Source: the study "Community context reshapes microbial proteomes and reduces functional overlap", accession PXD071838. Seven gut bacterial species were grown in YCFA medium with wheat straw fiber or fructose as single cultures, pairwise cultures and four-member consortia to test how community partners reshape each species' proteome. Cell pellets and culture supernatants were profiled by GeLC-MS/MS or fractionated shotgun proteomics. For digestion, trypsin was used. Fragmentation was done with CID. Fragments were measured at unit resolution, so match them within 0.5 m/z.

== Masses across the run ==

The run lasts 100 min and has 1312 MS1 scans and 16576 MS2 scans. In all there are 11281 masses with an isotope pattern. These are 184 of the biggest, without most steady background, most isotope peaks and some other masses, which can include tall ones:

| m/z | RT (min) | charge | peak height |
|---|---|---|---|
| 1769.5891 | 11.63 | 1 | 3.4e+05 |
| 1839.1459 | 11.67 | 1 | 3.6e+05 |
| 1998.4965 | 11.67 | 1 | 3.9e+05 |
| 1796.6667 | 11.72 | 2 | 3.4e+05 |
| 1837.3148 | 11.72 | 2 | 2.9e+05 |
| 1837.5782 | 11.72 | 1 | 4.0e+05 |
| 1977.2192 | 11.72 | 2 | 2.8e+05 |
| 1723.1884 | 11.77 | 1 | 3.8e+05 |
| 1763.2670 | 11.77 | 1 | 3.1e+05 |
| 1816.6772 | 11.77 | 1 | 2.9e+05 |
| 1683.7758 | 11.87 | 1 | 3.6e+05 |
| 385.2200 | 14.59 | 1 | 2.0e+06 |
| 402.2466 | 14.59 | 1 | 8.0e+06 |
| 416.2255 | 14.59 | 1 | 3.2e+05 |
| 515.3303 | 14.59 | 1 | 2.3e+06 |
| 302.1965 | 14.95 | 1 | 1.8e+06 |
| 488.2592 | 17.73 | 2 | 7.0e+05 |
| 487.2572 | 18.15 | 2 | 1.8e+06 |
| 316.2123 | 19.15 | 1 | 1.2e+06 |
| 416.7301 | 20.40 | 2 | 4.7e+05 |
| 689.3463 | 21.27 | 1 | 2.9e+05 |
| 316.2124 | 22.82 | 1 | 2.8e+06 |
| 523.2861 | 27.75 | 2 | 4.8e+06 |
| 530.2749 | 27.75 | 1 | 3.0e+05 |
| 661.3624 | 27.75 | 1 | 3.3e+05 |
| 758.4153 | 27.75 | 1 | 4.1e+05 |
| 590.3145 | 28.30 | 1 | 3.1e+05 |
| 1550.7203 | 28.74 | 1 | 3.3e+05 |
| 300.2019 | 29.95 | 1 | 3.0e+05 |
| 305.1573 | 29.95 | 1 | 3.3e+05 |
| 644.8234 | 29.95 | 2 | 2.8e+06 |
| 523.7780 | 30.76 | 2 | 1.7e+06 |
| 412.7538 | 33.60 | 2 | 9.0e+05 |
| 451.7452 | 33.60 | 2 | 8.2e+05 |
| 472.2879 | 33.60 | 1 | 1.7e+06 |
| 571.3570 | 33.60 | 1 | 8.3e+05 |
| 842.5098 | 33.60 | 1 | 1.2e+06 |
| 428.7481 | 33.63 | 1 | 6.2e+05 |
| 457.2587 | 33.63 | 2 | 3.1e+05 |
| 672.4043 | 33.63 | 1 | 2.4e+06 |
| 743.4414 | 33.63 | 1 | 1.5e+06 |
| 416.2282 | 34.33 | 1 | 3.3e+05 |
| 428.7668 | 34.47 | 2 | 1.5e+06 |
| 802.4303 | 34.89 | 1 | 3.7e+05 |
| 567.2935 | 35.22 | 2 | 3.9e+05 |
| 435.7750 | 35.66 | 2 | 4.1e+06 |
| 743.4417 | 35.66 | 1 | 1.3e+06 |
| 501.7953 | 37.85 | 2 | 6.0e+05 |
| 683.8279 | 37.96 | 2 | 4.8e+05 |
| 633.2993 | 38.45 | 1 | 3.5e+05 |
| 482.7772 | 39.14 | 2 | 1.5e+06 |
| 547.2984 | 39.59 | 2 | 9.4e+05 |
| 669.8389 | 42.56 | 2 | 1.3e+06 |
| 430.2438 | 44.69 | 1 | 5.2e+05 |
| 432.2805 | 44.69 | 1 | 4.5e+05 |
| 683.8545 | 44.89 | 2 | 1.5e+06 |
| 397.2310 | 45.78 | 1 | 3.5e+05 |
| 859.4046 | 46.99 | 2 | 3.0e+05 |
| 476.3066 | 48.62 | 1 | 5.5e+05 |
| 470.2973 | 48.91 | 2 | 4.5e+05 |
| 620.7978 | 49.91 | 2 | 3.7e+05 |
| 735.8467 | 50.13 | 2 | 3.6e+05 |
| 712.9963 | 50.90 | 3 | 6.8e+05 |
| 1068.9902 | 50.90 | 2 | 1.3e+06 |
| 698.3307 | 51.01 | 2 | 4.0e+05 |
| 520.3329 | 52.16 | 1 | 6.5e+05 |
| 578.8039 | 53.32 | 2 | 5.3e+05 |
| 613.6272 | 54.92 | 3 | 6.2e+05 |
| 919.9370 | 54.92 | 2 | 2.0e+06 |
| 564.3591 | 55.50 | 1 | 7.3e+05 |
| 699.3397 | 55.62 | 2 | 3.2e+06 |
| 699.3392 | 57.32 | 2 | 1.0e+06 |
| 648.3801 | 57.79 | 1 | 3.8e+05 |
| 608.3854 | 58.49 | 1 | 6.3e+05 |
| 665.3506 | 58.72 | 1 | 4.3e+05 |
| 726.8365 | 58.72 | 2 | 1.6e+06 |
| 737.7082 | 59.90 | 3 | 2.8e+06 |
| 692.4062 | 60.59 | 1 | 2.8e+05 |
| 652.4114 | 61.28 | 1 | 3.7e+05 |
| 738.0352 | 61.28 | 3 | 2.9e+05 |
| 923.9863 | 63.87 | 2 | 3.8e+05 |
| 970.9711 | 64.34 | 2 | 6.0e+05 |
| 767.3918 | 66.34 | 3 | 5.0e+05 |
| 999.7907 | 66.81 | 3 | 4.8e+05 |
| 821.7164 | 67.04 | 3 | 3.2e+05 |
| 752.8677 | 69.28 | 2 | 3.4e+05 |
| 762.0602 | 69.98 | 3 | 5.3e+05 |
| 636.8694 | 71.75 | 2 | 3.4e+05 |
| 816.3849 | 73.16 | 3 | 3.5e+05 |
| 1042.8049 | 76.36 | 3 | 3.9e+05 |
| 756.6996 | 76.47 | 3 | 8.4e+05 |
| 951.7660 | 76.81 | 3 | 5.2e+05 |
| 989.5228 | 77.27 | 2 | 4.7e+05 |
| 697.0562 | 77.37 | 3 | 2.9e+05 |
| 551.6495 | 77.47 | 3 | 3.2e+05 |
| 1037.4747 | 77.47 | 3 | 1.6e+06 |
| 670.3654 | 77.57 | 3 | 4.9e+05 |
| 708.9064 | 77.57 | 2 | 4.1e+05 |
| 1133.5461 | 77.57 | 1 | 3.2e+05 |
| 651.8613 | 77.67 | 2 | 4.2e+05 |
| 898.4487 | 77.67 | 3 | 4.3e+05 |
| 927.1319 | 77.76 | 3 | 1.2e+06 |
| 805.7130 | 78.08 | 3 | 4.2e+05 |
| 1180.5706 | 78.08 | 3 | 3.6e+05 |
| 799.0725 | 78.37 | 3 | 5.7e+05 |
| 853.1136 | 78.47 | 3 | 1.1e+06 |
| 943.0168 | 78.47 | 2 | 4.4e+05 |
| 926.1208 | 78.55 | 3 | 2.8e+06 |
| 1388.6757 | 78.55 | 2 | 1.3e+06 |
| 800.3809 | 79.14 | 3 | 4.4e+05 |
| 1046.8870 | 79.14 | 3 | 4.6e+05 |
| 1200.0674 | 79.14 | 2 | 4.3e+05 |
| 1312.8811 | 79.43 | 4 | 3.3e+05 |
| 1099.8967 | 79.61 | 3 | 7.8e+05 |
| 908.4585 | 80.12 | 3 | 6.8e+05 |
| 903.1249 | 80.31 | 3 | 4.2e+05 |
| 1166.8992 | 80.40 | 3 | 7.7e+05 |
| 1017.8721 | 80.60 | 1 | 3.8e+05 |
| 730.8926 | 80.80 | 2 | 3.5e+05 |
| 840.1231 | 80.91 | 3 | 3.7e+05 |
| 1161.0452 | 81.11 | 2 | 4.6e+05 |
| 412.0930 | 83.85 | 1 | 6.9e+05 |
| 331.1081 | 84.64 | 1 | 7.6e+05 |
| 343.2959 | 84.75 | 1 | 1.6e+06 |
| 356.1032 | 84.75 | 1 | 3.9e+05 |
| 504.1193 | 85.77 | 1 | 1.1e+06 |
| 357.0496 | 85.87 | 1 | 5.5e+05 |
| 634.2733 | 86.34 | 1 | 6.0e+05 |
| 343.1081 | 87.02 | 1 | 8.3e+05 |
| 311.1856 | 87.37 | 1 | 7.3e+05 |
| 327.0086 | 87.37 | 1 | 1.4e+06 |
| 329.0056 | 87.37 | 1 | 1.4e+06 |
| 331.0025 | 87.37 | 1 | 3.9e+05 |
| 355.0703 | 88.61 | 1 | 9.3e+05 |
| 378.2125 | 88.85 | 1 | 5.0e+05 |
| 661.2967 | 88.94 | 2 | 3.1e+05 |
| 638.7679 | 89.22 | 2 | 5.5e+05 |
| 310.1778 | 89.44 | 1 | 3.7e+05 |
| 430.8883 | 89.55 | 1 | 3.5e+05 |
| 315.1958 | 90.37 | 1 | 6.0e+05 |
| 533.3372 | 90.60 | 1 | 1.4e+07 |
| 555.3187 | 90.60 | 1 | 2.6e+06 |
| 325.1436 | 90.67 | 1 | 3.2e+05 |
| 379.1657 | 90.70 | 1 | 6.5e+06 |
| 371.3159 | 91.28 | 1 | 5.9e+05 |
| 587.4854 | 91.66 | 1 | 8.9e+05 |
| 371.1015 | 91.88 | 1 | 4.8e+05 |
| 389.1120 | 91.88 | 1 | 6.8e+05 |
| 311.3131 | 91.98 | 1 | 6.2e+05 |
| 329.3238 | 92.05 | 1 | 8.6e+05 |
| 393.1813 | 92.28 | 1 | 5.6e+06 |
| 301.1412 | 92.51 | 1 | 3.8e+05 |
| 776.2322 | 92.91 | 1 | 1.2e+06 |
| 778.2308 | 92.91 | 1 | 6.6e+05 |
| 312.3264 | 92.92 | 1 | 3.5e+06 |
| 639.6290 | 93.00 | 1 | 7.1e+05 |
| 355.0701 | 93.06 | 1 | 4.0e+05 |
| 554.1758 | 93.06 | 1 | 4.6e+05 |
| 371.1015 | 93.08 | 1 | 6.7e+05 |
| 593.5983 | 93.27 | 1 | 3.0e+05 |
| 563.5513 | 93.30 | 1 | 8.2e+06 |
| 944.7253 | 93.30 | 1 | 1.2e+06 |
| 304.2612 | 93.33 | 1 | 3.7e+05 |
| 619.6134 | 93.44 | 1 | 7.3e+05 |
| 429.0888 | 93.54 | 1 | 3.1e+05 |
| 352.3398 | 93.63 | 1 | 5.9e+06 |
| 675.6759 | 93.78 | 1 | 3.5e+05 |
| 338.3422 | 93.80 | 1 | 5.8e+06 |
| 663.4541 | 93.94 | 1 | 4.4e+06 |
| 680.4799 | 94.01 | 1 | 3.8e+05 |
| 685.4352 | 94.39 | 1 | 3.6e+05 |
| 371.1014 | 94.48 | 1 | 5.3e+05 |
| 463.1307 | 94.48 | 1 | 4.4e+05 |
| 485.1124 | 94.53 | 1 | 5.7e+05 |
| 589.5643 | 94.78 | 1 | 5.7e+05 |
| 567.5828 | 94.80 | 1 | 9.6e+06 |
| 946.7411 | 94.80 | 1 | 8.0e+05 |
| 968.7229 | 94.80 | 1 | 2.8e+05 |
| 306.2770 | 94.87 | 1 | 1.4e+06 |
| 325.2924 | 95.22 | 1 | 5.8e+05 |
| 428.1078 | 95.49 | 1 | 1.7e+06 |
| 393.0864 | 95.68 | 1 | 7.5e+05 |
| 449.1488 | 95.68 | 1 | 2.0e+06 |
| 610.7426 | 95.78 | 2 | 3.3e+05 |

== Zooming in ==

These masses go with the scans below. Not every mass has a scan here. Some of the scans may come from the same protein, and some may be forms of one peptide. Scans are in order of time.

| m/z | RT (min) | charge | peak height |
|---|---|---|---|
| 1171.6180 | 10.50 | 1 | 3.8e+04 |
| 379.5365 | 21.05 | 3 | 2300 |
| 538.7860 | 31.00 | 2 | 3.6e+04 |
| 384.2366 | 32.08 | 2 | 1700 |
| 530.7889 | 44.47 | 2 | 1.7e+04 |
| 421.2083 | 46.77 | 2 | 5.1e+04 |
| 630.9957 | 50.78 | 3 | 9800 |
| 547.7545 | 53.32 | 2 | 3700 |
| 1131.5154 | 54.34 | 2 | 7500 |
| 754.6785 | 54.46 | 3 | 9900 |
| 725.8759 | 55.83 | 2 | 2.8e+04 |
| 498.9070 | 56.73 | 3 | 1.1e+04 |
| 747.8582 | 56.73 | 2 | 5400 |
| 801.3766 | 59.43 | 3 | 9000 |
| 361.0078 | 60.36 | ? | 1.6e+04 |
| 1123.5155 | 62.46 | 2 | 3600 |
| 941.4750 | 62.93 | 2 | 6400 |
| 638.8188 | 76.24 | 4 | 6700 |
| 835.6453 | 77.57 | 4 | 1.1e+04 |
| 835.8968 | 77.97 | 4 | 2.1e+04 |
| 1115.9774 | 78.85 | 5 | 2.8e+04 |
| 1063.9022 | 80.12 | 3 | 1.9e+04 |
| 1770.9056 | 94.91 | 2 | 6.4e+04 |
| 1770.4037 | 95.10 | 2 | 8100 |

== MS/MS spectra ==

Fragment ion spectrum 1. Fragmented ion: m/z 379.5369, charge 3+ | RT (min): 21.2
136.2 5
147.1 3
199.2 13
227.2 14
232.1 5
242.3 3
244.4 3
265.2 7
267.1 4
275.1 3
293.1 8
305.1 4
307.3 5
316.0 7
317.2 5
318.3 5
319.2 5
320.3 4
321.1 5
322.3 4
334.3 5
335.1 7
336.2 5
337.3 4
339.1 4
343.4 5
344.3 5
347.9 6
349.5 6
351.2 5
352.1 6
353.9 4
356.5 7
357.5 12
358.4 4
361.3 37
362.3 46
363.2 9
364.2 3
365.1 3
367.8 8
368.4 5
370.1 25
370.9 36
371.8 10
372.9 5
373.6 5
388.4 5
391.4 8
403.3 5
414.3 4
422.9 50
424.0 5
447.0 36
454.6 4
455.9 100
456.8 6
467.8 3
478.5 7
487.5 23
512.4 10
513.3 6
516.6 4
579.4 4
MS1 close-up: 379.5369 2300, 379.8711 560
Match: LIEGNYN(+0.98)GKK (medium); alternatively LIEGN(+0.98)YNGKK (very low)
Localization is not certain.
From: Multiple sugar transport system ATP-binding protein (SAMN02745229_02820, A0A1M5ZY59, Butyrivibrio fibrisolvens), if the peptide is right
Fragment matches (first sequence): 455.9 -> y_8++, 422.9 -> b_8-H2O++, 447.0 -> y_4 or y_8-H2O++, 227.2 -> b_2, 199.2 -> a_2, 512.4 -> y_9++, 136.2 -> imm Y, 147.1 -> y_1

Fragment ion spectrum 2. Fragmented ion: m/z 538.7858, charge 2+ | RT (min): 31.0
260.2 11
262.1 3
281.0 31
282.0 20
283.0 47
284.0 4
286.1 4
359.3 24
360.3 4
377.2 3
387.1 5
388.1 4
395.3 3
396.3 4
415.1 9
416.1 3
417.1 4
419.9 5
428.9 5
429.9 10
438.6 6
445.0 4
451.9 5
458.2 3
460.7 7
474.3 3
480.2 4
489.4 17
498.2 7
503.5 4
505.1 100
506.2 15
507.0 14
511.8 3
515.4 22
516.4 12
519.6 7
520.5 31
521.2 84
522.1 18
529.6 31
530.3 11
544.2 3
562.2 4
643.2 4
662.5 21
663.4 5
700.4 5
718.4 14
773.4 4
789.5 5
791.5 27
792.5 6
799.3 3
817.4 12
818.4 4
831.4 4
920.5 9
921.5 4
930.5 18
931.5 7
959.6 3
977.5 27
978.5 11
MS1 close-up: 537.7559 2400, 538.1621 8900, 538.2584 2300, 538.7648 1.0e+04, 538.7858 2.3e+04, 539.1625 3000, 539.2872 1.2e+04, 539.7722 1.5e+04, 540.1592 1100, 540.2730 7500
Match: VGEEM(+15.99)GVVIK (high)
From: UPF0237 protein SAMN02745229_00421 (SAMN02745229_00421, A0A1M5SWB1, Butyrivibrio fibrisolvens)
Fragment matches: 529.6 -> precursor-H2O++, 977.5 -> y_9, 791.5 -> y_7, 359.3 -> y_3, 515.4 -> y_5, 662.5 -> y_6, 930.5 -> b_9, 489.4 -> y_9++, 718.4 -> b_7, 817.4 -> b_8, 978.5 -> y_9 M+1, 260.2 -> y_2, 920.5 -> y_8, 415.1 -> b_4, 931.5 -> b_9 M+1, 792.5 -> y_7 M+1, 700.4 -> b_7-H2O, 789.5 -> a_8, 663.4 -> y_6 M+1, 562.2 -> b_5, 818.4 -> b_8 M+1, 360.3 -> y_3 M+1, 773.4 -> y_7-H2O, 286.1 -> b_3, 396.3 -> y_7++, 921.5 -> y_8 M+1, 544.2 -> b_5-H2O, 458.2 -> y_4, 799.3 -> b_8-H2O, 416.1 -> b_4 M+1, 959.6 -> y_9-H2O

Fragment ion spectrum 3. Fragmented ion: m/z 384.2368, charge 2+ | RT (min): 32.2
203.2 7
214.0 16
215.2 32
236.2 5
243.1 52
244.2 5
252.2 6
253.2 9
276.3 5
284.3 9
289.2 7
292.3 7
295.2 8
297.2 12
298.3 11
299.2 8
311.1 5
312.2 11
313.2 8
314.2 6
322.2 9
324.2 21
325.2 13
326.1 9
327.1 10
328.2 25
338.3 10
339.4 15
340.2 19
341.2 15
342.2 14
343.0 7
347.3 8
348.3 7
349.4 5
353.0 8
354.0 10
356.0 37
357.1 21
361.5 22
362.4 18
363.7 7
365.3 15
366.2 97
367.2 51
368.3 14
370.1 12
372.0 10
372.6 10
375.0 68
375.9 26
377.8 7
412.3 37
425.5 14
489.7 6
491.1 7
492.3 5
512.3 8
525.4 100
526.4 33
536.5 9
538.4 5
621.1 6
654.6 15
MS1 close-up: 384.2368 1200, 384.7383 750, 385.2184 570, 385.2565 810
Match: IELPPAK (low)
From: Multiple sugar transport system ATP-binding protein (SAMN02745229_02820, A0A1M5ZY59, Butyrivibrio fibrisolvens), if the peptide is right
Fragment matches: 525.4 -> y_5, 375.0 -> precursor-H2O++, 243.1 -> b_2, 412.3 -> y_4, 526.4 -> y_5 M+1, 215.2 -> a_2, 654.6 -> y_6, 297.2 -> y_3-H2O, 338.3 -> b_3-H2O

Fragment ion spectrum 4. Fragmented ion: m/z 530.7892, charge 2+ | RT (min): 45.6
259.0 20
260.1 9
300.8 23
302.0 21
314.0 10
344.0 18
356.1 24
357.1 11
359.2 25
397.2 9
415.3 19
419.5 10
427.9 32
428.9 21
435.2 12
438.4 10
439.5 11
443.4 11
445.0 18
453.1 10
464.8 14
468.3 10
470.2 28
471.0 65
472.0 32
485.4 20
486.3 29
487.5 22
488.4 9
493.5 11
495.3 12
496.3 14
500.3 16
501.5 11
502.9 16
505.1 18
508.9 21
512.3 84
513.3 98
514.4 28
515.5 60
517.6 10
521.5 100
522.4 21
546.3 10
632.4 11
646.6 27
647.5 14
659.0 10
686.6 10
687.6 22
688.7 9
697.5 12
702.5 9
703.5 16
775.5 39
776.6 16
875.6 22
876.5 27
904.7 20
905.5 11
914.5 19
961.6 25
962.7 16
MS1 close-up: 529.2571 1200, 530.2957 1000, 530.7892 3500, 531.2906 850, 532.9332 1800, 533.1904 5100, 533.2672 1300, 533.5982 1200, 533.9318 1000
Against scan 2, this peptide measures about 15.99 Da lighter. Recurring here: that scan's b_4 and y_5. Moved by the same mass: that scan's b_5 to 546.3, b_7 to 702.5, b_9 to 914.5, y_6 to 646.6, y_7 to 775.5.
Match: VGEEMGVVIK (high)
From: UPF0237 protein SAMN02745229_00421 (SAMN02745229_00421, A0A1M5SWB1, Butyrivibrio fibrisolvens)
Fragment matches: 521.5 -> precursor-H2O++, 515.5 -> y_5, 775.5 -> y_7, 646.6 -> y_6, 961.6 -> y_9, 904.7 -> y_8, 914.5 -> b_9, 415.3 -> b_4, 776.6 -> y_7 M+1, 962.7 -> y_9 M+1, 647.5 -> y_6 M+1, 546.3 -> b_5, 702.5 -> b_7, 397.2 -> b_4-H2O

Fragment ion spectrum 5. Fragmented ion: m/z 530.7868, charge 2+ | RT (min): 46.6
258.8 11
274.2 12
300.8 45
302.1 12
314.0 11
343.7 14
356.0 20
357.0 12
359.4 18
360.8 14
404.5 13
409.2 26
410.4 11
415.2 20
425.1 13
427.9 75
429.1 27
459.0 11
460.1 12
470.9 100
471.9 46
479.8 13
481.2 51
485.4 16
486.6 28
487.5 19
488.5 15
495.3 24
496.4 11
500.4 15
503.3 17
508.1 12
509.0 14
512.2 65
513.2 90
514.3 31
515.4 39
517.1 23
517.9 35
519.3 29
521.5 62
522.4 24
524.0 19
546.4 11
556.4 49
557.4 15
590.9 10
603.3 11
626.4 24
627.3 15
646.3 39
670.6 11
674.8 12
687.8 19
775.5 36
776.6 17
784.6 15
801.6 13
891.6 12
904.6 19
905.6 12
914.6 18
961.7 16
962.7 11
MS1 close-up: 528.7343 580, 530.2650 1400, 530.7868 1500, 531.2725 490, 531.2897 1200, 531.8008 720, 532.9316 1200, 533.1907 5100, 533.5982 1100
The same precursor as scan 4. The peaks in common include scan 4's b_4, b_5, b_9, y_5, y_6, y_7, y_8 and y_9.
Match: VGEEMGVVIK (high)
From: UPF0237 protein SAMN02745229_00421 (SAMN02745229_00421, A0A1M5SWB1, Butyrivibrio fibrisolvens)
Fragment matches: 521.5 -> precursor-H2O++, 481.2 -> y_9++, 515.4 -> y_5, 646.3 -> y_6, 775.5 -> y_7, 415.2 -> b_4, 904.6 -> y_8, 914.6 -> b_9, 359.4 -> y_3, 776.6 -> y_7 M+1, 961.7 -> y_9, 801.6 -> b_8, 905.6 -> y_8 M+1, 546.4 -> b_5, 962.7 -> y_9 M+1, 603.3 -> b_6

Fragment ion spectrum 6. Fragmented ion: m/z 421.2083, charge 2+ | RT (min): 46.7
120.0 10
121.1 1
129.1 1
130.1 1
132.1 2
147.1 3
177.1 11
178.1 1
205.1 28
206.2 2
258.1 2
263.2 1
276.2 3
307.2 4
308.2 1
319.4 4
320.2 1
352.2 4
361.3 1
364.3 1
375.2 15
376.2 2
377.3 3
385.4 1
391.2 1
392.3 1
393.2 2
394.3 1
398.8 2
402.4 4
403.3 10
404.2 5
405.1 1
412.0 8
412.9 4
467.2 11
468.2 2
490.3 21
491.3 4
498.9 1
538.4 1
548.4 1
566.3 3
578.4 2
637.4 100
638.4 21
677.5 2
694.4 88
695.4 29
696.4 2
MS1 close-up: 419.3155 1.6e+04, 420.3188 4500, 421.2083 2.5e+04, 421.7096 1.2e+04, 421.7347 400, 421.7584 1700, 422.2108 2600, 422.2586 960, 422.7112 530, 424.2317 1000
Match: FGFDVEK (high)
From: Multiple sugar transport system ATP-binding protein (SAMN02745229_02820, A0A1M5ZY59, Butyrivibrio fibrisolvens)
Fragment matches: 637.4 -> y_5, 694.4 -> y_6, 205.1 -> b_2, 638.4 -> y_5 M+1, 490.3 -> y_4, 375.2 -> y_3, 467.2 -> b_4, 177.1 -> a_2, 412.0 -> precursor-H2O++, 491.3 -> y_4 M+1, 352.2 -> b_3, 319.4 -> y_5++, 566.3 -> b_5, 147.1 -> y_1, 276.2 -> y_2, 376.2 -> y_3 M+1, 258.1 -> y_2-H2O, 468.2 -> b_4 M+1

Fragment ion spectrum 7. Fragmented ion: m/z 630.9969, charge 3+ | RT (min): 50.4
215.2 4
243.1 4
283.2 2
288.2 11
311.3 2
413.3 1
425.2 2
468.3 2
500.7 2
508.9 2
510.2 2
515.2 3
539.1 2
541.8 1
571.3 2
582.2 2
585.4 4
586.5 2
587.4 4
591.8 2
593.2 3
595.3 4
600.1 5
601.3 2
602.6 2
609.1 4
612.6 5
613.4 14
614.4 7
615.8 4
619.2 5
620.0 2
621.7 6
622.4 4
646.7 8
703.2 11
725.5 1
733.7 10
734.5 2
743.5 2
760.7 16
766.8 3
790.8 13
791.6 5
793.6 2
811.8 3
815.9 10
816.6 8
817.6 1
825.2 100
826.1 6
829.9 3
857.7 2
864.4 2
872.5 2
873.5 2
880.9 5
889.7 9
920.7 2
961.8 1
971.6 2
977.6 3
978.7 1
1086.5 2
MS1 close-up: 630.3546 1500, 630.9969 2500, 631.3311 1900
Match: LEEDLSKVGEEM(+15.99)GVVIK (high)
From: UPF0237 protein SAMN02745229_00421 (SAMN02745229_00421, A0A1M5SWB1, Butyrivibrio fibrisolvens)
Fragment matches: 825.2 -> y_15++, 760.7 -> y_14++, 703.2 -> y_13++, 815.9 -> y_15-H2O++, 889.7 -> y_16++, 646.7 -> y_12++, 600.1 -> b_5, 215.2 -> a_2, 977.6 -> y_9, 766.8 -> b_14++, 515.2 -> y_5, 601.3 -> b_5 M+1, 978.7 -> y_9 M+1

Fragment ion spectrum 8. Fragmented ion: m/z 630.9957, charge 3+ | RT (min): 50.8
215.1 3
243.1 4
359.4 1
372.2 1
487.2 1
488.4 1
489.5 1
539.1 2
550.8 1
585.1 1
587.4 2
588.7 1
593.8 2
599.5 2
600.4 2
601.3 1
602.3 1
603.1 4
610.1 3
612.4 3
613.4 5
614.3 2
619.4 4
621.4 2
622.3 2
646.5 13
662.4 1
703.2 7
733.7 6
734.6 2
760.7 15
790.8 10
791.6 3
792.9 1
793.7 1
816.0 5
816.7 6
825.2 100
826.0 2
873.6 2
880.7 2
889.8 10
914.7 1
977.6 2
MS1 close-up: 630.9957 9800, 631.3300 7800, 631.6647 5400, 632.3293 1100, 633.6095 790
Same precursor as scan 7 and at about the same time. Shared peaks include scan 7's y_9, y_12++, y_13++, y_14++, y_15++ and y_16++.
Match: LEEDLSKVGEEM(+15.99)GVVIK (high)
From: UPF0237 protein SAMN02745229_00421 (SAMN02745229_00421, A0A1M5SWB1, Butyrivibrio fibrisolvens)
Fragment matches: 825.2 -> y_15++, 760.7 -> y_14++, 646.5 -> y_12++, 889.8 -> y_16++, 703.2 -> y_13++, 243.1 -> b_2, 603.1 -> y_11++, 539.1 -> y_10++, 880.7 -> y_16-H2O++, 977.6 -> y_9

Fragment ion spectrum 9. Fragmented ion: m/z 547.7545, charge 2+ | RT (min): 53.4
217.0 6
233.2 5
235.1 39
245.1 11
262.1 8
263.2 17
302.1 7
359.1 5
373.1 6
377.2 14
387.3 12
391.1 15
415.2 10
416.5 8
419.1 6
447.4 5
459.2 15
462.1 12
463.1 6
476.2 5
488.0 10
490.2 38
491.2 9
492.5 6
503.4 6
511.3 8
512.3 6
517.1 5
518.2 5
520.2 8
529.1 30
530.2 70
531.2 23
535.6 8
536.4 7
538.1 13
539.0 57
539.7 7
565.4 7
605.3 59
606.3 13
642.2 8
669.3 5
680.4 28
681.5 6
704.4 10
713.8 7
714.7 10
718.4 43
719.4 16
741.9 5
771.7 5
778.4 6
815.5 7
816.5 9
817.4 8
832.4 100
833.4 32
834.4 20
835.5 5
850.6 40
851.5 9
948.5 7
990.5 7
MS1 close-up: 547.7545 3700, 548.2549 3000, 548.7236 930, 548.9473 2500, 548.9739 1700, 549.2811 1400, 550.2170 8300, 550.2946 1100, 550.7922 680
Match: DFNLDVEDK (high)
From: Multiple sugar transport system ATP-binding protein (SAMN02745229_02820, A0A1M5ZY59, Butyrivibrio fibrisolvens)
Fragment matches: 832.4 -> y_7, 605.3 -> y_5, 539.0 -> precursor-H2O++, 718.4 -> y_6, 235.1 -> a_2, 490.2 -> y_4 or b_4, 263.2 -> b_2, 719.4 -> y_6 M+1, 391.1 -> y_3, 377.2 -> b_3, 606.3 -> y_5 M+1, 245.1 -> b_2-H2O, 704.4 -> b_6, 262.1 -> y_2, 948.5 -> b_8, 373.1 -> y_3-H2O, 359.1 -> b_3-H2O

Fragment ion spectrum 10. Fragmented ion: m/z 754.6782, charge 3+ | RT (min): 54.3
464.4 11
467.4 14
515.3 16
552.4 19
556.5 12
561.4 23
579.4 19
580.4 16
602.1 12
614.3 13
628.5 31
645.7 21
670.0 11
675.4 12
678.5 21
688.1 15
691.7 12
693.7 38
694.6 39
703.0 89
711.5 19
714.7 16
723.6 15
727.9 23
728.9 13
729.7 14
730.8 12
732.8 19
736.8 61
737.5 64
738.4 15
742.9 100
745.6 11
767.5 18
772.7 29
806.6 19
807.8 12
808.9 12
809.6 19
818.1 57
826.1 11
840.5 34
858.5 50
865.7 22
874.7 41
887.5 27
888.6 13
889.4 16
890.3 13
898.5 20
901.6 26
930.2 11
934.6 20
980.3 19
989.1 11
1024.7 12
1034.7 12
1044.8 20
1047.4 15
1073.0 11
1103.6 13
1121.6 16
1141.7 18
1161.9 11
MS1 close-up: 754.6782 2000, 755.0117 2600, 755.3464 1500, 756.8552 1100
Match: VADGTALTEPSVSM(+15.99)DGTFYER (high)
From: MBG domain-containing protein (SAMN02745229_04142, A0A1M6GV77, Butyrivibrio fibrisolvens)
Fragment matches: 703.0 -> y_12++, 818.1 -> y_14++, 858.5 -> b_9, 874.7 -> y_15++, 840.5 -> b_9-H2O, 628.5 -> b_7, 887.5 -> y_7, 898.5 -> b_18++, 1044.8 -> b_20++, 711.5 -> b_8-H2O, 980.3 -> b_19++ or y_18-H2O++, 1141.7 -> b_12, 767.5 -> y_13++, 1121.6 -> y_9, 515.3 -> b_6, 467.4 -> y_3, 888.6 -> y_7 M+1, 614.3 -> y_4, 1034.7 -> y_8, 989.1 -> y_18++

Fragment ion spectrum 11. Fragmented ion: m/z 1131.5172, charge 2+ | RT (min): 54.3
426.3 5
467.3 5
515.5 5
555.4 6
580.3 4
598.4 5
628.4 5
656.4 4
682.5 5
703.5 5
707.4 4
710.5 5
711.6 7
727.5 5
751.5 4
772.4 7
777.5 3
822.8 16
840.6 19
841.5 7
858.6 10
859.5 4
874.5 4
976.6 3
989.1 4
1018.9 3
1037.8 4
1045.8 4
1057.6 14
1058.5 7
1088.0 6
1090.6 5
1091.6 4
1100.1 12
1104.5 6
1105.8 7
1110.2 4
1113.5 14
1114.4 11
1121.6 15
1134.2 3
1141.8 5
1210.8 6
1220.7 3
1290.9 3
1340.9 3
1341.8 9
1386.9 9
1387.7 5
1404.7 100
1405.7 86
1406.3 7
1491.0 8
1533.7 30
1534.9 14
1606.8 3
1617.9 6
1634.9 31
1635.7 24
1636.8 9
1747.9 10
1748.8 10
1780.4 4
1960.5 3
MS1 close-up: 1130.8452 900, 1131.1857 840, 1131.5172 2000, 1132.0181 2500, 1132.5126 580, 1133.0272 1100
Same neutral mass as scan 10, at another charge and at about the same time. Shared peaks include scan 10's b_6, b_7, b_9, b_12, y_3, y_9, y_15++ and y_18++.
Match: VADGTALTEPSVSM(+15.99)DGTFYER (fairly high)
From: MBG domain-containing protein (SAMN02745229_04142, A0A1M6GV77, Butyrivibrio fibrisolvens)
Fragment matches: 1404.7 -> y_12, 1405.7 -> y_12 M+1, 1634.9 -> y_14, 1533.7 -> y_13, 1635.7 -> y_14 M+1, 840.6 -> b_9-H2O, 1121.6 -> y_9, 1534.9 -> y_13 M+1, 1748.8 -> y_15 M+1, 858.6 -> b_9, 1747.9 -> y_15, 841.5 -> b_9-H2O M+1, 772.4 -> y_6, 711.6 -> b_8-H2O, 1210.8 -> b_13-H2O, 1104.5 -> y_9-NH3, 467.3 -> y_3, 515.5 -> b_6, 628.4 -> b_7, 426.3 -> b_5-H2O, 1141.8 -> b_12, 859.5 -> b_9 M+1, 874.5 -> y_15++, 989.1 -> y_18++, 1220.7 -> y_10

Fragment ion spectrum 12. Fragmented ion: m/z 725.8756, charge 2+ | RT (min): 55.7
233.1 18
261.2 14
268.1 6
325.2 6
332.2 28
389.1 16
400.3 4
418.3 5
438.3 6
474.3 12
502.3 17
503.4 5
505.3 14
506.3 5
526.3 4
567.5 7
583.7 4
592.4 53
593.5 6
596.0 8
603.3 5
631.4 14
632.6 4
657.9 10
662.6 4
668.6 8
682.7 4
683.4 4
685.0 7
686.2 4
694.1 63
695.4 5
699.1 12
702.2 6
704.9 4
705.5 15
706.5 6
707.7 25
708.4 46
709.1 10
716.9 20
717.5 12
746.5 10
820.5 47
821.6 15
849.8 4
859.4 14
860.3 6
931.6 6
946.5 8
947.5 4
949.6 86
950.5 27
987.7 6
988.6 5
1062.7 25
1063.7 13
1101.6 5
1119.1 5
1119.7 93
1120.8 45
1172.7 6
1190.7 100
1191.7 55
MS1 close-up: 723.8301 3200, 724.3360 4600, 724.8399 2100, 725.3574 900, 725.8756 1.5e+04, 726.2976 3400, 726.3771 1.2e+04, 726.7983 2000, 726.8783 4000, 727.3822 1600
Match: M(+15.99)IAGLEDISSGTLK (high)
From: Multiple sugar transport system ATP-binding protein (SAMN02745229_02820, A0A1M5ZY59, Butyrivibrio fibrisolvens)
Fragment matches: 1190.7 -> y_12, 1119.7 -> y_11, 949.6 -> y_9, 592.4 -> y_6, 820.5 -> y_8, 1120.8 -> y_11 M+1, 332.2 -> b_3, 950.5 -> y_9 M+1, 1062.7 -> y_10, 716.9 -> precursor-H2O++, 233.1 -> a_2, 502.3 -> b_5, 705.5 -> y_7, 821.6 -> y_8 M+1, 261.2 -> b_2, 631.4 -> b_6, 859.4 -> b_8, 505.3 -> y_5, 1063.7 -> y_10 M+1, 474.3 -> a_5, 746.5 -> b_7, 946.5 -> b_9, 596.0 -> y_12++, 860.3 -> b_8 M+1, 593.5 -> y_6 M+1, 931.6 -> y_9-H2O, 1172.7 -> y_12-H2O, 706.5 -> y_7 M+1, 418.3 -> y_4, 503.4 -> b_5 M+1, 506.3 -> y_5 M+1, 603.3 -> a_6, 1101.6 -> y_11-H2O, 400.3 -> y_4-H2O, 632.6 -> b_6 M+1, 947.5 -> b_9 M+1

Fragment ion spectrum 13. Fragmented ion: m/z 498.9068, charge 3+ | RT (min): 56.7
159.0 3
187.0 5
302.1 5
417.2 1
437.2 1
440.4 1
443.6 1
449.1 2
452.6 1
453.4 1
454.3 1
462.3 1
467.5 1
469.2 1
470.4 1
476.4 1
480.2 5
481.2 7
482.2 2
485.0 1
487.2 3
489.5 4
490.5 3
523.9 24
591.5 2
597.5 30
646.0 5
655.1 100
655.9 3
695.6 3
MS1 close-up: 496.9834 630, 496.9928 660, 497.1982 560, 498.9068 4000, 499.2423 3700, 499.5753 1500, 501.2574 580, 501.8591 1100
Match: DADFGRLEEDLSK (fairly high)
From: UPF0237 protein SAMN02745229_00421 (SAMN02745229_00421, A0A1M5SWB1, Butyrivibrio fibrisolvens)
Fragment matches: 655.1 -> y_11++, 597.5 -> y_10++, 523.9 -> y_9++, 302.1 -> b_3, 646.0 -> y_11-H2O++, 187.0 -> b_2, 159.0 -> a_2, 591.5 -> y_5

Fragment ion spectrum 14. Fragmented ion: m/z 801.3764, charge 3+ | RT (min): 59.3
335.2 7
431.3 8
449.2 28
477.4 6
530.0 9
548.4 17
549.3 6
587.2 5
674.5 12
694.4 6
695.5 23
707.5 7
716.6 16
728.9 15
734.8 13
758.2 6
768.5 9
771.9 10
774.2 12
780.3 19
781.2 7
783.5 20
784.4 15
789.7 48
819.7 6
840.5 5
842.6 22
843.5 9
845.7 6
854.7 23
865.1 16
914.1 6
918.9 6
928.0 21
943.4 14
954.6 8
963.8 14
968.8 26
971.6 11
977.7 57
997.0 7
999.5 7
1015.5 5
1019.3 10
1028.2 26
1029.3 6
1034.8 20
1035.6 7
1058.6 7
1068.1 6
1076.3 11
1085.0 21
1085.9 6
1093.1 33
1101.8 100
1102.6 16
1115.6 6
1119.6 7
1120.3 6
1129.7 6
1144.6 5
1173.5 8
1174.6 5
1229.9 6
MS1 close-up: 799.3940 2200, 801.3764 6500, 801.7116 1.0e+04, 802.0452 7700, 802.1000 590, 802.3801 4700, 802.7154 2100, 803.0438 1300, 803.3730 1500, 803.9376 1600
Match: VTFGIRPEDVDDSEM(+15.99)FVNTSK (high)
From: Multiple sugar transport system ATP-binding protein (SAMN02745229_02820, A0A1M5ZY59, Butyrivibrio fibrisolvens)
Fragment matches: 1101.8 -> y_19++, 977.7 -> b_17++, 449.2 -> y_4, 968.8 -> b_17-H2O++, 1028.2 -> y_18++, 695.5 -> y_6, 854.7 -> b_15++, 842.6 -> y_7, 1085.0 -> b_19++, 928.0 -> b_16++, 1034.8 -> b_18++, 548.4 -> y_5, 716.6 -> b_13++, 865.1 -> y_15++, 943.4 -> y_16++, 734.8 -> y_19+++, 674.5 -> b_6, 971.6 -> y_8, 1076.3 -> b_19-H2O++, 771.9 -> b_14-H2O++, 1019.3 -> y_18-H2O++, 843.5 -> y_7 M+1, 530.0 -> y_9++, 1173.5 -> y_10, 431.3 -> y_4-H2O, 954.6 -> y_8-NH3, 1058.6 -> y_9, 1119.6 -> b_20-H2O++, 335.2 -> y_3, 707.5 -> b_13-H2O++, 999.5 -> y_17++, 694.4 -> y_12++, 549.3 -> y_5 M+1, 1015.5 -> b_9, 1174.6 -> y_10 M+1

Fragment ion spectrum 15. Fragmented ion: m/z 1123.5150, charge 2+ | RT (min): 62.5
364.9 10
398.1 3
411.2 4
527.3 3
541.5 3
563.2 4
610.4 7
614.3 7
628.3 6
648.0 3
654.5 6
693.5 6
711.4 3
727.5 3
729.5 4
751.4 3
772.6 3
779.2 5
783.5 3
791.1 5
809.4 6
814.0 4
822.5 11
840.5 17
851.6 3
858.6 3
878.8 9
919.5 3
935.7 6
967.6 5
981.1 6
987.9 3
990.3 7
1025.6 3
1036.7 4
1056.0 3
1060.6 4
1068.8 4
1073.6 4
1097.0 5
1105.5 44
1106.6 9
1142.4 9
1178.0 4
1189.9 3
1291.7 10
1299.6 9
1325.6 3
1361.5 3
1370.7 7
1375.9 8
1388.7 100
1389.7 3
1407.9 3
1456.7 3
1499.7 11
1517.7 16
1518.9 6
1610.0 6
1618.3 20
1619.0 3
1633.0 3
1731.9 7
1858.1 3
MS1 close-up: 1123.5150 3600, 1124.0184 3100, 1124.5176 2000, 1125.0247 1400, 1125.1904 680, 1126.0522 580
Relative to scan 10, the neutral mass is about 16.00 Da lighter. The peaks in common include that scan's b_7, b_9 and y_4. Moved by the same mass, divided by the ion's charge: scan 10's y_9 to 1105.5, y_18++ to 981.1.
Match: VADGTALTEPSVSMDGTFYER (high)
From: MBG domain-containing protein (SAMN02745229_04142, A0A1M6GV77, Butyrivibrio fibrisolvens)
Fragment matches: 1388.7 -> y_12, 1105.5 -> y_9, 840.5 -> b_9-H2O, 1517.7 -> y_13, 1499.7 -> y_13-H2O, 1291.7 -> y_11, 1106.6 -> y_9 M+1, 614.3 -> y_4, 1731.9 -> y_15, 1370.7 -> y_12-H2O, 610.4 -> b_7-H2O, 981.1 -> y_18++, 628.3 -> b_7, 729.5 -> b_8, 1389.7 -> y_12 M+1, 858.6 -> b_9, 1456.7 -> b_15-H2O, 772.6 -> y_6, 711.4 -> b_8-H2O

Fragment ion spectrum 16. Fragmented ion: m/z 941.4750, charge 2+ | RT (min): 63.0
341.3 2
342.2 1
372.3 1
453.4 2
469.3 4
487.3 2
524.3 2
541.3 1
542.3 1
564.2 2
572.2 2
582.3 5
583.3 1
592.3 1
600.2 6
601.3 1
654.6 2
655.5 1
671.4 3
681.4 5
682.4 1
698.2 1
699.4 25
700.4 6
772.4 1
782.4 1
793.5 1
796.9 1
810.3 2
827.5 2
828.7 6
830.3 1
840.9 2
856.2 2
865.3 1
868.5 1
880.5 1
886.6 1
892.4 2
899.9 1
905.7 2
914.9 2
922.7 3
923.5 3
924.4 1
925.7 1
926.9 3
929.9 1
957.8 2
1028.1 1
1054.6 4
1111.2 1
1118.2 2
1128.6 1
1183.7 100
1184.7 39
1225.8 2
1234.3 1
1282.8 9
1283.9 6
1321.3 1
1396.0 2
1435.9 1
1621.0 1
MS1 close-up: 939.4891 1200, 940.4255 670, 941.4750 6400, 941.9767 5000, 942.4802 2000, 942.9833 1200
Match: EVEELVPEEPAVLGESR (high)
From: MBG domain-containing protein (SAMN02745229_04142, A0A1M6GV77, Butyrivibrio fibrisolvens)
Fragment matches: 1183.7 -> y_11, 1184.7 -> y_11 M+1, 699.4 -> b_6, 1282.8 -> y_12, 828.7 -> y_8, 700.4 -> b_6 M+1, 1283.9 -> y_12 M+1, 681.4 -> b_6-H2O, 582.3 -> b_5-H2O, 1054.6 -> b_9, 469.3 -> b_4-H2O, 671.4 -> a_6, 957.8 -> y_9, 1396.0 -> y_13, 682.4 -> b_6-H2O M+1, 583.3 -> b_5-H2O M+1

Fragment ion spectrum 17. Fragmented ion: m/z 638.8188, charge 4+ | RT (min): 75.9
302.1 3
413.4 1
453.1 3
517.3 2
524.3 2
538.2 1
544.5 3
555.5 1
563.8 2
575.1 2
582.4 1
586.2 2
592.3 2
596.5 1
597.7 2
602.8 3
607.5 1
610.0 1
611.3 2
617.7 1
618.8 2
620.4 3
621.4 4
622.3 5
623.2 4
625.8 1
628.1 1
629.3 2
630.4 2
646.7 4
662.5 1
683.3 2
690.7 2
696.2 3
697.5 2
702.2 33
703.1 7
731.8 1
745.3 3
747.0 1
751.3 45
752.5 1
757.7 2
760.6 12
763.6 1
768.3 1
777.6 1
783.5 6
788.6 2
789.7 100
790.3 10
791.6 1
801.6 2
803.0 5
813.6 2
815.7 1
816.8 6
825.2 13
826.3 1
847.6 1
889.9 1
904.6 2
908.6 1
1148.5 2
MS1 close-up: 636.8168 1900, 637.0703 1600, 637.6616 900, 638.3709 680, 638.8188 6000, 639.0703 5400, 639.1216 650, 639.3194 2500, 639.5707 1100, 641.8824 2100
Against scan 7, the neutral mass is about 661.28 Da heavier. Shared peaks include scan 7's y_12++, y_14++ and y_15++.
Match: DADFGRLEEDLSKVGEEM(+15.99)GVVIK (high)
From: UPF0237 protein SAMN02745229_00421 (SAMN02745229_00421, A0A1M5SWB1, Butyrivibrio fibrisolvens)
Fragment matches: 789.7 -> y_21+++, 751.3 -> y_20+++, 702.2 -> y_19+++, 825.2 -> y_15++, 760.6 -> y_14++, 622.3 -> b_11-H2O++, 646.7 -> y_12++, 302.1 -> b_3, 602.8 -> y_11++, 1148.5 -> b_10, 517.3 -> b_9++

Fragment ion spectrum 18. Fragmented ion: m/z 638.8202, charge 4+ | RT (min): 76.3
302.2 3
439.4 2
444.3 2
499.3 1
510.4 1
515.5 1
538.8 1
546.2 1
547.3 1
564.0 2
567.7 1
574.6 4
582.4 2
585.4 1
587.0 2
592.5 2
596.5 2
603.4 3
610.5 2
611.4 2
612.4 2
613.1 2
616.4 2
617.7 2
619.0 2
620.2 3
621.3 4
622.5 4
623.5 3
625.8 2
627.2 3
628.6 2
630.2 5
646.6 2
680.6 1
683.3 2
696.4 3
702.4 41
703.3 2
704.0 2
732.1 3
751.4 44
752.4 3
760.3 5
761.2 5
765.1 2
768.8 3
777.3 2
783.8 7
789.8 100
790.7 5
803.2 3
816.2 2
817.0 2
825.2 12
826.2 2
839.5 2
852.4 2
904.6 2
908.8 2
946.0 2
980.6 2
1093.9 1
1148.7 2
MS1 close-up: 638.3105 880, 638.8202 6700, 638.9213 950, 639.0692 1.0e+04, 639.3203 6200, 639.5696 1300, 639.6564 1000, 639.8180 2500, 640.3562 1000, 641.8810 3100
Same precursor as scan 17 and at about the same time. Recurring here: scan 17's b_3, y_15++, y_19+++ and y_21+++.
Match: DADFGRLEEDLSKVGEEM(+15.99)GVVIK (high)
From: UPF0237 protein SAMN02745229_00421 (SAMN02745229_00421, A0A1M5SWB1, Butyrivibrio fibrisolvens)
Fragment matches: 789.8 -> y_21+++, 751.4 -> y_20+++ or y_14-H2O++, 702.4 -> y_19+++, 825.2 -> y_15++, 302.2 -> b_3, 817.0 -> b_15++

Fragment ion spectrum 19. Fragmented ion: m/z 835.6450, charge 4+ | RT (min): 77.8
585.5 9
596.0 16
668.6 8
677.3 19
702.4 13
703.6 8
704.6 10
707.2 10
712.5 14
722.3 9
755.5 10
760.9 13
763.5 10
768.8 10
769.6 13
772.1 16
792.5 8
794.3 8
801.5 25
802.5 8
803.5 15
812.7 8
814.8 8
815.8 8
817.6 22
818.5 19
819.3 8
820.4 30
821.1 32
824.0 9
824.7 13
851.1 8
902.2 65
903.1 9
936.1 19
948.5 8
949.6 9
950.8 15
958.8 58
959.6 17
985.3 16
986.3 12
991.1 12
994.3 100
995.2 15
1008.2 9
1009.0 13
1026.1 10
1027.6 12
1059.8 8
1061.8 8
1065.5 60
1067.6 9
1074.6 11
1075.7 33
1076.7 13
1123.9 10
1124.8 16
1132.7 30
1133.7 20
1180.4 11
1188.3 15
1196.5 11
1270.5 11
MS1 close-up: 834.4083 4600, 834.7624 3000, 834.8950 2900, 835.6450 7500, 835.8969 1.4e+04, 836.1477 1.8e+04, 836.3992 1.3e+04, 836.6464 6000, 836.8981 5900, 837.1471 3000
Match: DRDIAMVFQNYALYPHMTVYDNM(+15.99)AFGLK (fairly high); alternatively DRDIAMVFQNYALYPHM(+15.99)TVYDNMAFGLK (very low)
Localization is not certain.
From: Multiple sugar transport system ATP-binding protein (SAMN02745229_02820, A0A1M5ZY59, Butyrivibrio fibrisolvens)
Fragment matches (first sequence): 994.3 -> y_17++, 902.2 -> y_15++, 1065.5 -> b_27+++, 958.8 -> y_16++, 1075.7 -> y_18++ or y_27+++, 1132.7 -> y_19++, 820.4 -> y_14++, 801.5 -> b_7, 677.3 -> b_11++, 772.1 -> y_13++, 769.6 -> b_13++, 702.4 -> b_6, 1196.5 -> y_20++, 1074.6 -> y_9, 948.5 -> b_8, 802.5 -> b_7 M+1, 851.1 -> b_14++

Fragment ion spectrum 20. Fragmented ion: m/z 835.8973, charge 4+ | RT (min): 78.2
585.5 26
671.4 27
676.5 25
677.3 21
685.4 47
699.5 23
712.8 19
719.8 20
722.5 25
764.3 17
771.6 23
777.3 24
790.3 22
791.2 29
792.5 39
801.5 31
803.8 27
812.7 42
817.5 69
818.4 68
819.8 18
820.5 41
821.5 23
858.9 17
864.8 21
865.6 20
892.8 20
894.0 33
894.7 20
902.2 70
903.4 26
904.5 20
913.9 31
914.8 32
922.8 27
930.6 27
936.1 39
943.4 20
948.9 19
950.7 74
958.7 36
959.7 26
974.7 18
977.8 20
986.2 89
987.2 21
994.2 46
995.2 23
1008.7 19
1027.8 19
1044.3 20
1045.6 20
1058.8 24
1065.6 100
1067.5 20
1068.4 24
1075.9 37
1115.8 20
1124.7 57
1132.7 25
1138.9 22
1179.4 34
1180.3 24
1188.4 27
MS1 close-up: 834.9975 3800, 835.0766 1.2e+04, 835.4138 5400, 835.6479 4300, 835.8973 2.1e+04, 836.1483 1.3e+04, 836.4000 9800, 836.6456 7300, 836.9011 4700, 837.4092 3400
Match: DRDIAM(+15.99)VFQNYALYPHMTVYDNMAFGLK as its M+1 isotope (medium); alternatively DRDIAMVFQNYALYPHM(+15.99)TVYDNMAFGLK as its M+1 isotope (very low); alternatively DRDIAMVFQNYALYPHMTVYDNM(+15.99)AFGLK as its M+1 isotope (very low)
Localization is not certain.
From: Multiple sugar transport system ATP-binding protein (SAMN02745229_02820, A0A1M5ZY59, Butyrivibrio fibrisolvens)
Fragment matches (first sequence): 986.2 -> y_17++, 950.7 -> y_16++, 817.5 -> b_7, 1124.7 -> y_19++, 685.4 -> b_11++, 812.7 -> y_14++, 936.1 -> b_23+++, 1075.9 -> y_27+++, 894.0 -> y_15++, 1067.5 -> y_18++, 858.9 -> b_14++

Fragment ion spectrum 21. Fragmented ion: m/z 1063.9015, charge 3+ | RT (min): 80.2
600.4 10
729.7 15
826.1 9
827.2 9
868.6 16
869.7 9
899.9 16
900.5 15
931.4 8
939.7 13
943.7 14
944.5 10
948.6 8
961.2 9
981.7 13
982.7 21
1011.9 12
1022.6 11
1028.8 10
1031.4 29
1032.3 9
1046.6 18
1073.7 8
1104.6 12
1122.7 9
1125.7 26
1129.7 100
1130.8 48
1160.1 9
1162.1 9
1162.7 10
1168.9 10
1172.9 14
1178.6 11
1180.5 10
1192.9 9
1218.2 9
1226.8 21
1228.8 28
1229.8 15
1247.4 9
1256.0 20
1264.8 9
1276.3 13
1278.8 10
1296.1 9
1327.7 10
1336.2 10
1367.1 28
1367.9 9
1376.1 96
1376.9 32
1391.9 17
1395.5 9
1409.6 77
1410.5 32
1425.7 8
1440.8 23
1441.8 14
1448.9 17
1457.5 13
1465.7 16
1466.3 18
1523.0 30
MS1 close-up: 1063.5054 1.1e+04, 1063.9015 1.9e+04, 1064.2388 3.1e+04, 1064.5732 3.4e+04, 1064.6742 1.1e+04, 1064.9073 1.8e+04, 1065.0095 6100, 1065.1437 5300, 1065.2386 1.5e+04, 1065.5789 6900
Match: IINVPFAIADATTLTEAGYVGEDVENILLK (low); alternatively LLNVPFAIADATTLTEAGYVGEDVENILLK (low)
The I/L forms fit the peaks equally well.
From: ATP-dependent Clp protease ATP-binding subunit ClpX (clpX, A0A1M6FKZ0, Butyrivibrio fibrisolvens)
Fragment matches (first sequence): 1129.7 -> y_10, 1376.1 -> y_26++, 1409.6 -> b_27++, 1130.8 -> y_10 M+1, 1031.4 -> b_20++, 1228.8 -> y_11, 1125.7 -> b_11, 1226.8 -> b_12, 982.7 -> y_18++, 1448.9 -> y_13, 1391.9 -> y_12, 868.6 -> b_8, 729.7 -> y_6, 1229.8 -> y_11 M+1, 943.7 -> y_8, 1172.9 -> b_23-H2O++, 981.7 -> b_19++, 939.7 -> b_9, 944.5 -> y_8 M+1, 600.4 -> y_5, 827.2 -> b_16-H2O++, 1218.2 -> y_23++, 869.7 -> b_8 M+1, 1162.1 -> y_22++, 1296.1 -> b_25++

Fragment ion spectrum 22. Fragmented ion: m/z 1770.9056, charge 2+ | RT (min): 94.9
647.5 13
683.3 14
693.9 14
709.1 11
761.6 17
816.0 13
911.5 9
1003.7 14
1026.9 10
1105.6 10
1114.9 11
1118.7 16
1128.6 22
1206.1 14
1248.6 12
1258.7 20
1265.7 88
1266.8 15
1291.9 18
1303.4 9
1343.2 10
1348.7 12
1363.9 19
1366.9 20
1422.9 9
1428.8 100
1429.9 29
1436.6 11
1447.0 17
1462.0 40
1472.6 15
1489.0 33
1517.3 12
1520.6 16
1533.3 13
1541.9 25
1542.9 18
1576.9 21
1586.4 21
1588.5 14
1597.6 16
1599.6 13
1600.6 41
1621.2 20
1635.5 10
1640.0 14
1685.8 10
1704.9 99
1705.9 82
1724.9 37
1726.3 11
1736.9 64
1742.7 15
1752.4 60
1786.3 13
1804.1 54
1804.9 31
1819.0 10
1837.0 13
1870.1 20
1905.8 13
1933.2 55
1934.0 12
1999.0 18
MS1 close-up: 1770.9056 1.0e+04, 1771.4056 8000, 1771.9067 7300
Match: AVFESTINVYELLGAEVYLYFDLEGFPITAR as its M+1 isotope (fairly high)
From: Multiple sugar transport system ATP-binding protein (SAMN02745229_02820, A0A1M5ZY59, Butyrivibrio fibrisolvens)
Fragment matches: 1428.8 -> y_12, 1704.9 -> y_14, 1265.7 -> y_11, 1705.9 -> y_14 M+1, 1736.9 -> b_16, 1933.2 -> y_16, 1804.1 -> y_15, 1462.0 -> b_13-H2O, 1429.9 -> y_12 M+1, 1541.9 -> y_13, 1366.9 -> b_12, 1542.9 -> y_13 M+1, 1999.0 -> b_18, 761.6 -> y_7, 1118.7 -> y_10, 1266.8 -> y_11 M+1, 1003.7 -> y_9, 1934.0 -> y_16 M+1, 1348.7 -> b_12-H2O, 1819.0 -> b_17-NH3, 1685.8 -> y_29++

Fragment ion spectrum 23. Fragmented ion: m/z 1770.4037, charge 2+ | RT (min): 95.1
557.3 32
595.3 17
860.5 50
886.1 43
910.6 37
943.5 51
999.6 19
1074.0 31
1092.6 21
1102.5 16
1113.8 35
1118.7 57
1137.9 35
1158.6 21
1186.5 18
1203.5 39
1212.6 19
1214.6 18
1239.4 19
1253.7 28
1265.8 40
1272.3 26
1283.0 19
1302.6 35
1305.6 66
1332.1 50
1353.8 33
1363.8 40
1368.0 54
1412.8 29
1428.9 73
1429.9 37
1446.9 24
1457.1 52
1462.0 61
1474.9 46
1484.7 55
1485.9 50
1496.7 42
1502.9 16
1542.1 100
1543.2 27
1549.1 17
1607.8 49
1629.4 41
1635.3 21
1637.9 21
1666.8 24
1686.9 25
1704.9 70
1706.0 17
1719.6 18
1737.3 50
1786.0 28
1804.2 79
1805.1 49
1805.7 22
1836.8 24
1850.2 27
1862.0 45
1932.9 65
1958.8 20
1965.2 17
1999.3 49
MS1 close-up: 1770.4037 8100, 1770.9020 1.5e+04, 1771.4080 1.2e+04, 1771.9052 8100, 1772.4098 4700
Match: AVFESTINVYELLGAEVYLYFDLEGFPITAR (fairly high)
From: Multiple sugar transport system ATP-binding protein (SAMN02745229_02820, A0A1M5ZY59, Butyrivibrio fibrisolvens)
Fragment matches: 1542.1 -> y_13, 1804.2 -> y_15, 1428.9 -> y_12, 1704.9 -> y_14, 1932.9 -> y_16, 1462.0 -> b_13-H2O, 1118.7 -> y_10, 943.5 -> b_9-H2O, 1999.3 -> b_18, 1805.1 -> y_15 M+1, 1607.8 -> b_15, 1265.8 -> y_11, 1429.9 -> y_12 M+1, 557.3 -> y_5, 1786.0 -> y_15-H2O, 1253.7 -> b_11, 1543.2 -> y_13 M+1, 1686.9 -> y_14-H2O, 1706.0 -> y_14 M+1

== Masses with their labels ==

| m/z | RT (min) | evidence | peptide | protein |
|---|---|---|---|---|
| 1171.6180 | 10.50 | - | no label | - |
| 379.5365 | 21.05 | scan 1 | LIEGNYN(+0.98)GKK (uncertain) | Multiple sugar transport system ATP-binding protein (A0A1M5ZY59), if the peptide is right |
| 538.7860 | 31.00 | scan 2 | VGEEM(+15.99)GVVIK | UPF0237 protein SAMN02745229_00421 (A0A1M5SWB1) |
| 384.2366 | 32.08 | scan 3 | IELPPAK (uncertain) | Multiple sugar transport system ATP-binding protein (A0A1M5ZY59), if the peptide is right |
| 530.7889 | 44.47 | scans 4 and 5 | VGEEMGVVIK | UPF0237 protein SAMN02745229_00421 (A0A1M5SWB1) |
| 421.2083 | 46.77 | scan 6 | FGFDVEK | Multiple sugar transport system ATP-binding protein (A0A1M5ZY59) |
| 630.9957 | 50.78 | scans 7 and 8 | LEEDLSKVGEEM(+15.99)GVVIK | UPF0237 protein SAMN02745229_00421 (A0A1M5SWB1) |
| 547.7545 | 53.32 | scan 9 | DFNLDVEDK | Multiple sugar transport system ATP-binding protein (A0A1M5ZY59) |
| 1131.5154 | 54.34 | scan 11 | VADGTALTEPSVSM(+15.99)DGTFYER | MBG domain-containing protein (A0A1M6GV77) |
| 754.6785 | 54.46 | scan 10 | VADGTALTEPSVSM(+15.99)DGTFYER | MBG domain-containing protein (A0A1M6GV77) |
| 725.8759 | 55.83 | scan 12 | M(+15.99)IAGLEDISSGTLK | Multiple sugar transport system ATP-binding protein (A0A1M5ZY59) |
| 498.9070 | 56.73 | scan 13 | DADFGRLEEDLSK | UPF0237 protein SAMN02745229_00421 (A0A1M5SWB1) |
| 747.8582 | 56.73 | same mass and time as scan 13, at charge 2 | DADFGRLEEDLSK | UPF0237 protein SAMN02745229_00421 (A0A1M5SWB1) |
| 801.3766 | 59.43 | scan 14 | VTFGIRPEDVDDSEM(+15.99)FVNTSK | Multiple sugar transport system ATP-binding protein (A0A1M5ZY59) |
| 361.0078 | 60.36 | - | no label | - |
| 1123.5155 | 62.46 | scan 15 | VADGTALTEPSVSMDGTFYER | MBG domain-containing protein (A0A1M6GV77) |
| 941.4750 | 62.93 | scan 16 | EVEELVPEEPAVLGESR | MBG domain-containing protein (A0A1M6GV77) |
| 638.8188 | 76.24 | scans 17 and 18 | DADFGRLEEDLSKVGEEM(+15.99)GVVIK | UPF0237 protein SAMN02745229_00421 (A0A1M5SWB1) |
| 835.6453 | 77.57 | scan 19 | DRDIAMVFQNYALYPHMTVYDNM(+15.99)AFGLK (site uncertain) | Multiple sugar transport system ATP-binding protein (A0A1M5ZY59) |
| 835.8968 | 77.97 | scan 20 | DRDIAM(+15.99)VFQNYALYPHMTVYDNMAFGLK as its M+1 isotope (site uncertain) | Multiple sugar transport system ATP-binding protein (A0A1M5ZY59) |
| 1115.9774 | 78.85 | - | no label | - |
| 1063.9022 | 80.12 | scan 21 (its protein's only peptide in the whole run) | IINVPFAIADATTLTEAGYVGEDVENILLK (I or L uncertain) | clpX (rests on one peptide) |
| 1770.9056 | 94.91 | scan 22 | AVFESTINVYELLGAEVYLYFDLEGFPITAR as its M+1 isotope | Multiple sugar transport system ATP-binding protein (A0A1M5ZY59) |
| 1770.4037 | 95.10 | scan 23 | AVFESTINVYELLGAEVYLYFDLEGFPITAR | Multiple sugar transport system ATP-binding protein (A0A1M5ZY59) |

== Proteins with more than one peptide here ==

- Scans 2, 4, 5, 7, 8, 13, 17 and 18: 4 peptides of UPF0237 protein SAMN02745229_00421 (SAMN02745229_00421, A0A1M5SWB1, Butyrivibrio fibrisolvens). These scans cover residues 55-77 of its 90 residues.
- Scans 6, 9, 12, 14, 19, 20, 22 and 23: 6 peptides of Multiple sugar transport system ATP-binding protein (SAMN02745229_02820, A0A1M5ZY59, Butyrivibrio fibrisolvens). These scans cover residues 22-30, 49-62, 75-102, 283-334 and 349-355 of its 369 residues. Scans 1 and 3 may belong here too.
- Scans 10, 11, 15 and 16: 2 peptides of MBG domain-containing protein (SAMN02745229_04142, A0A1M6GV77, Butyrivibrio fibrisolvens). These scans cover residues 217-237 and 374-390 of its 427 residues.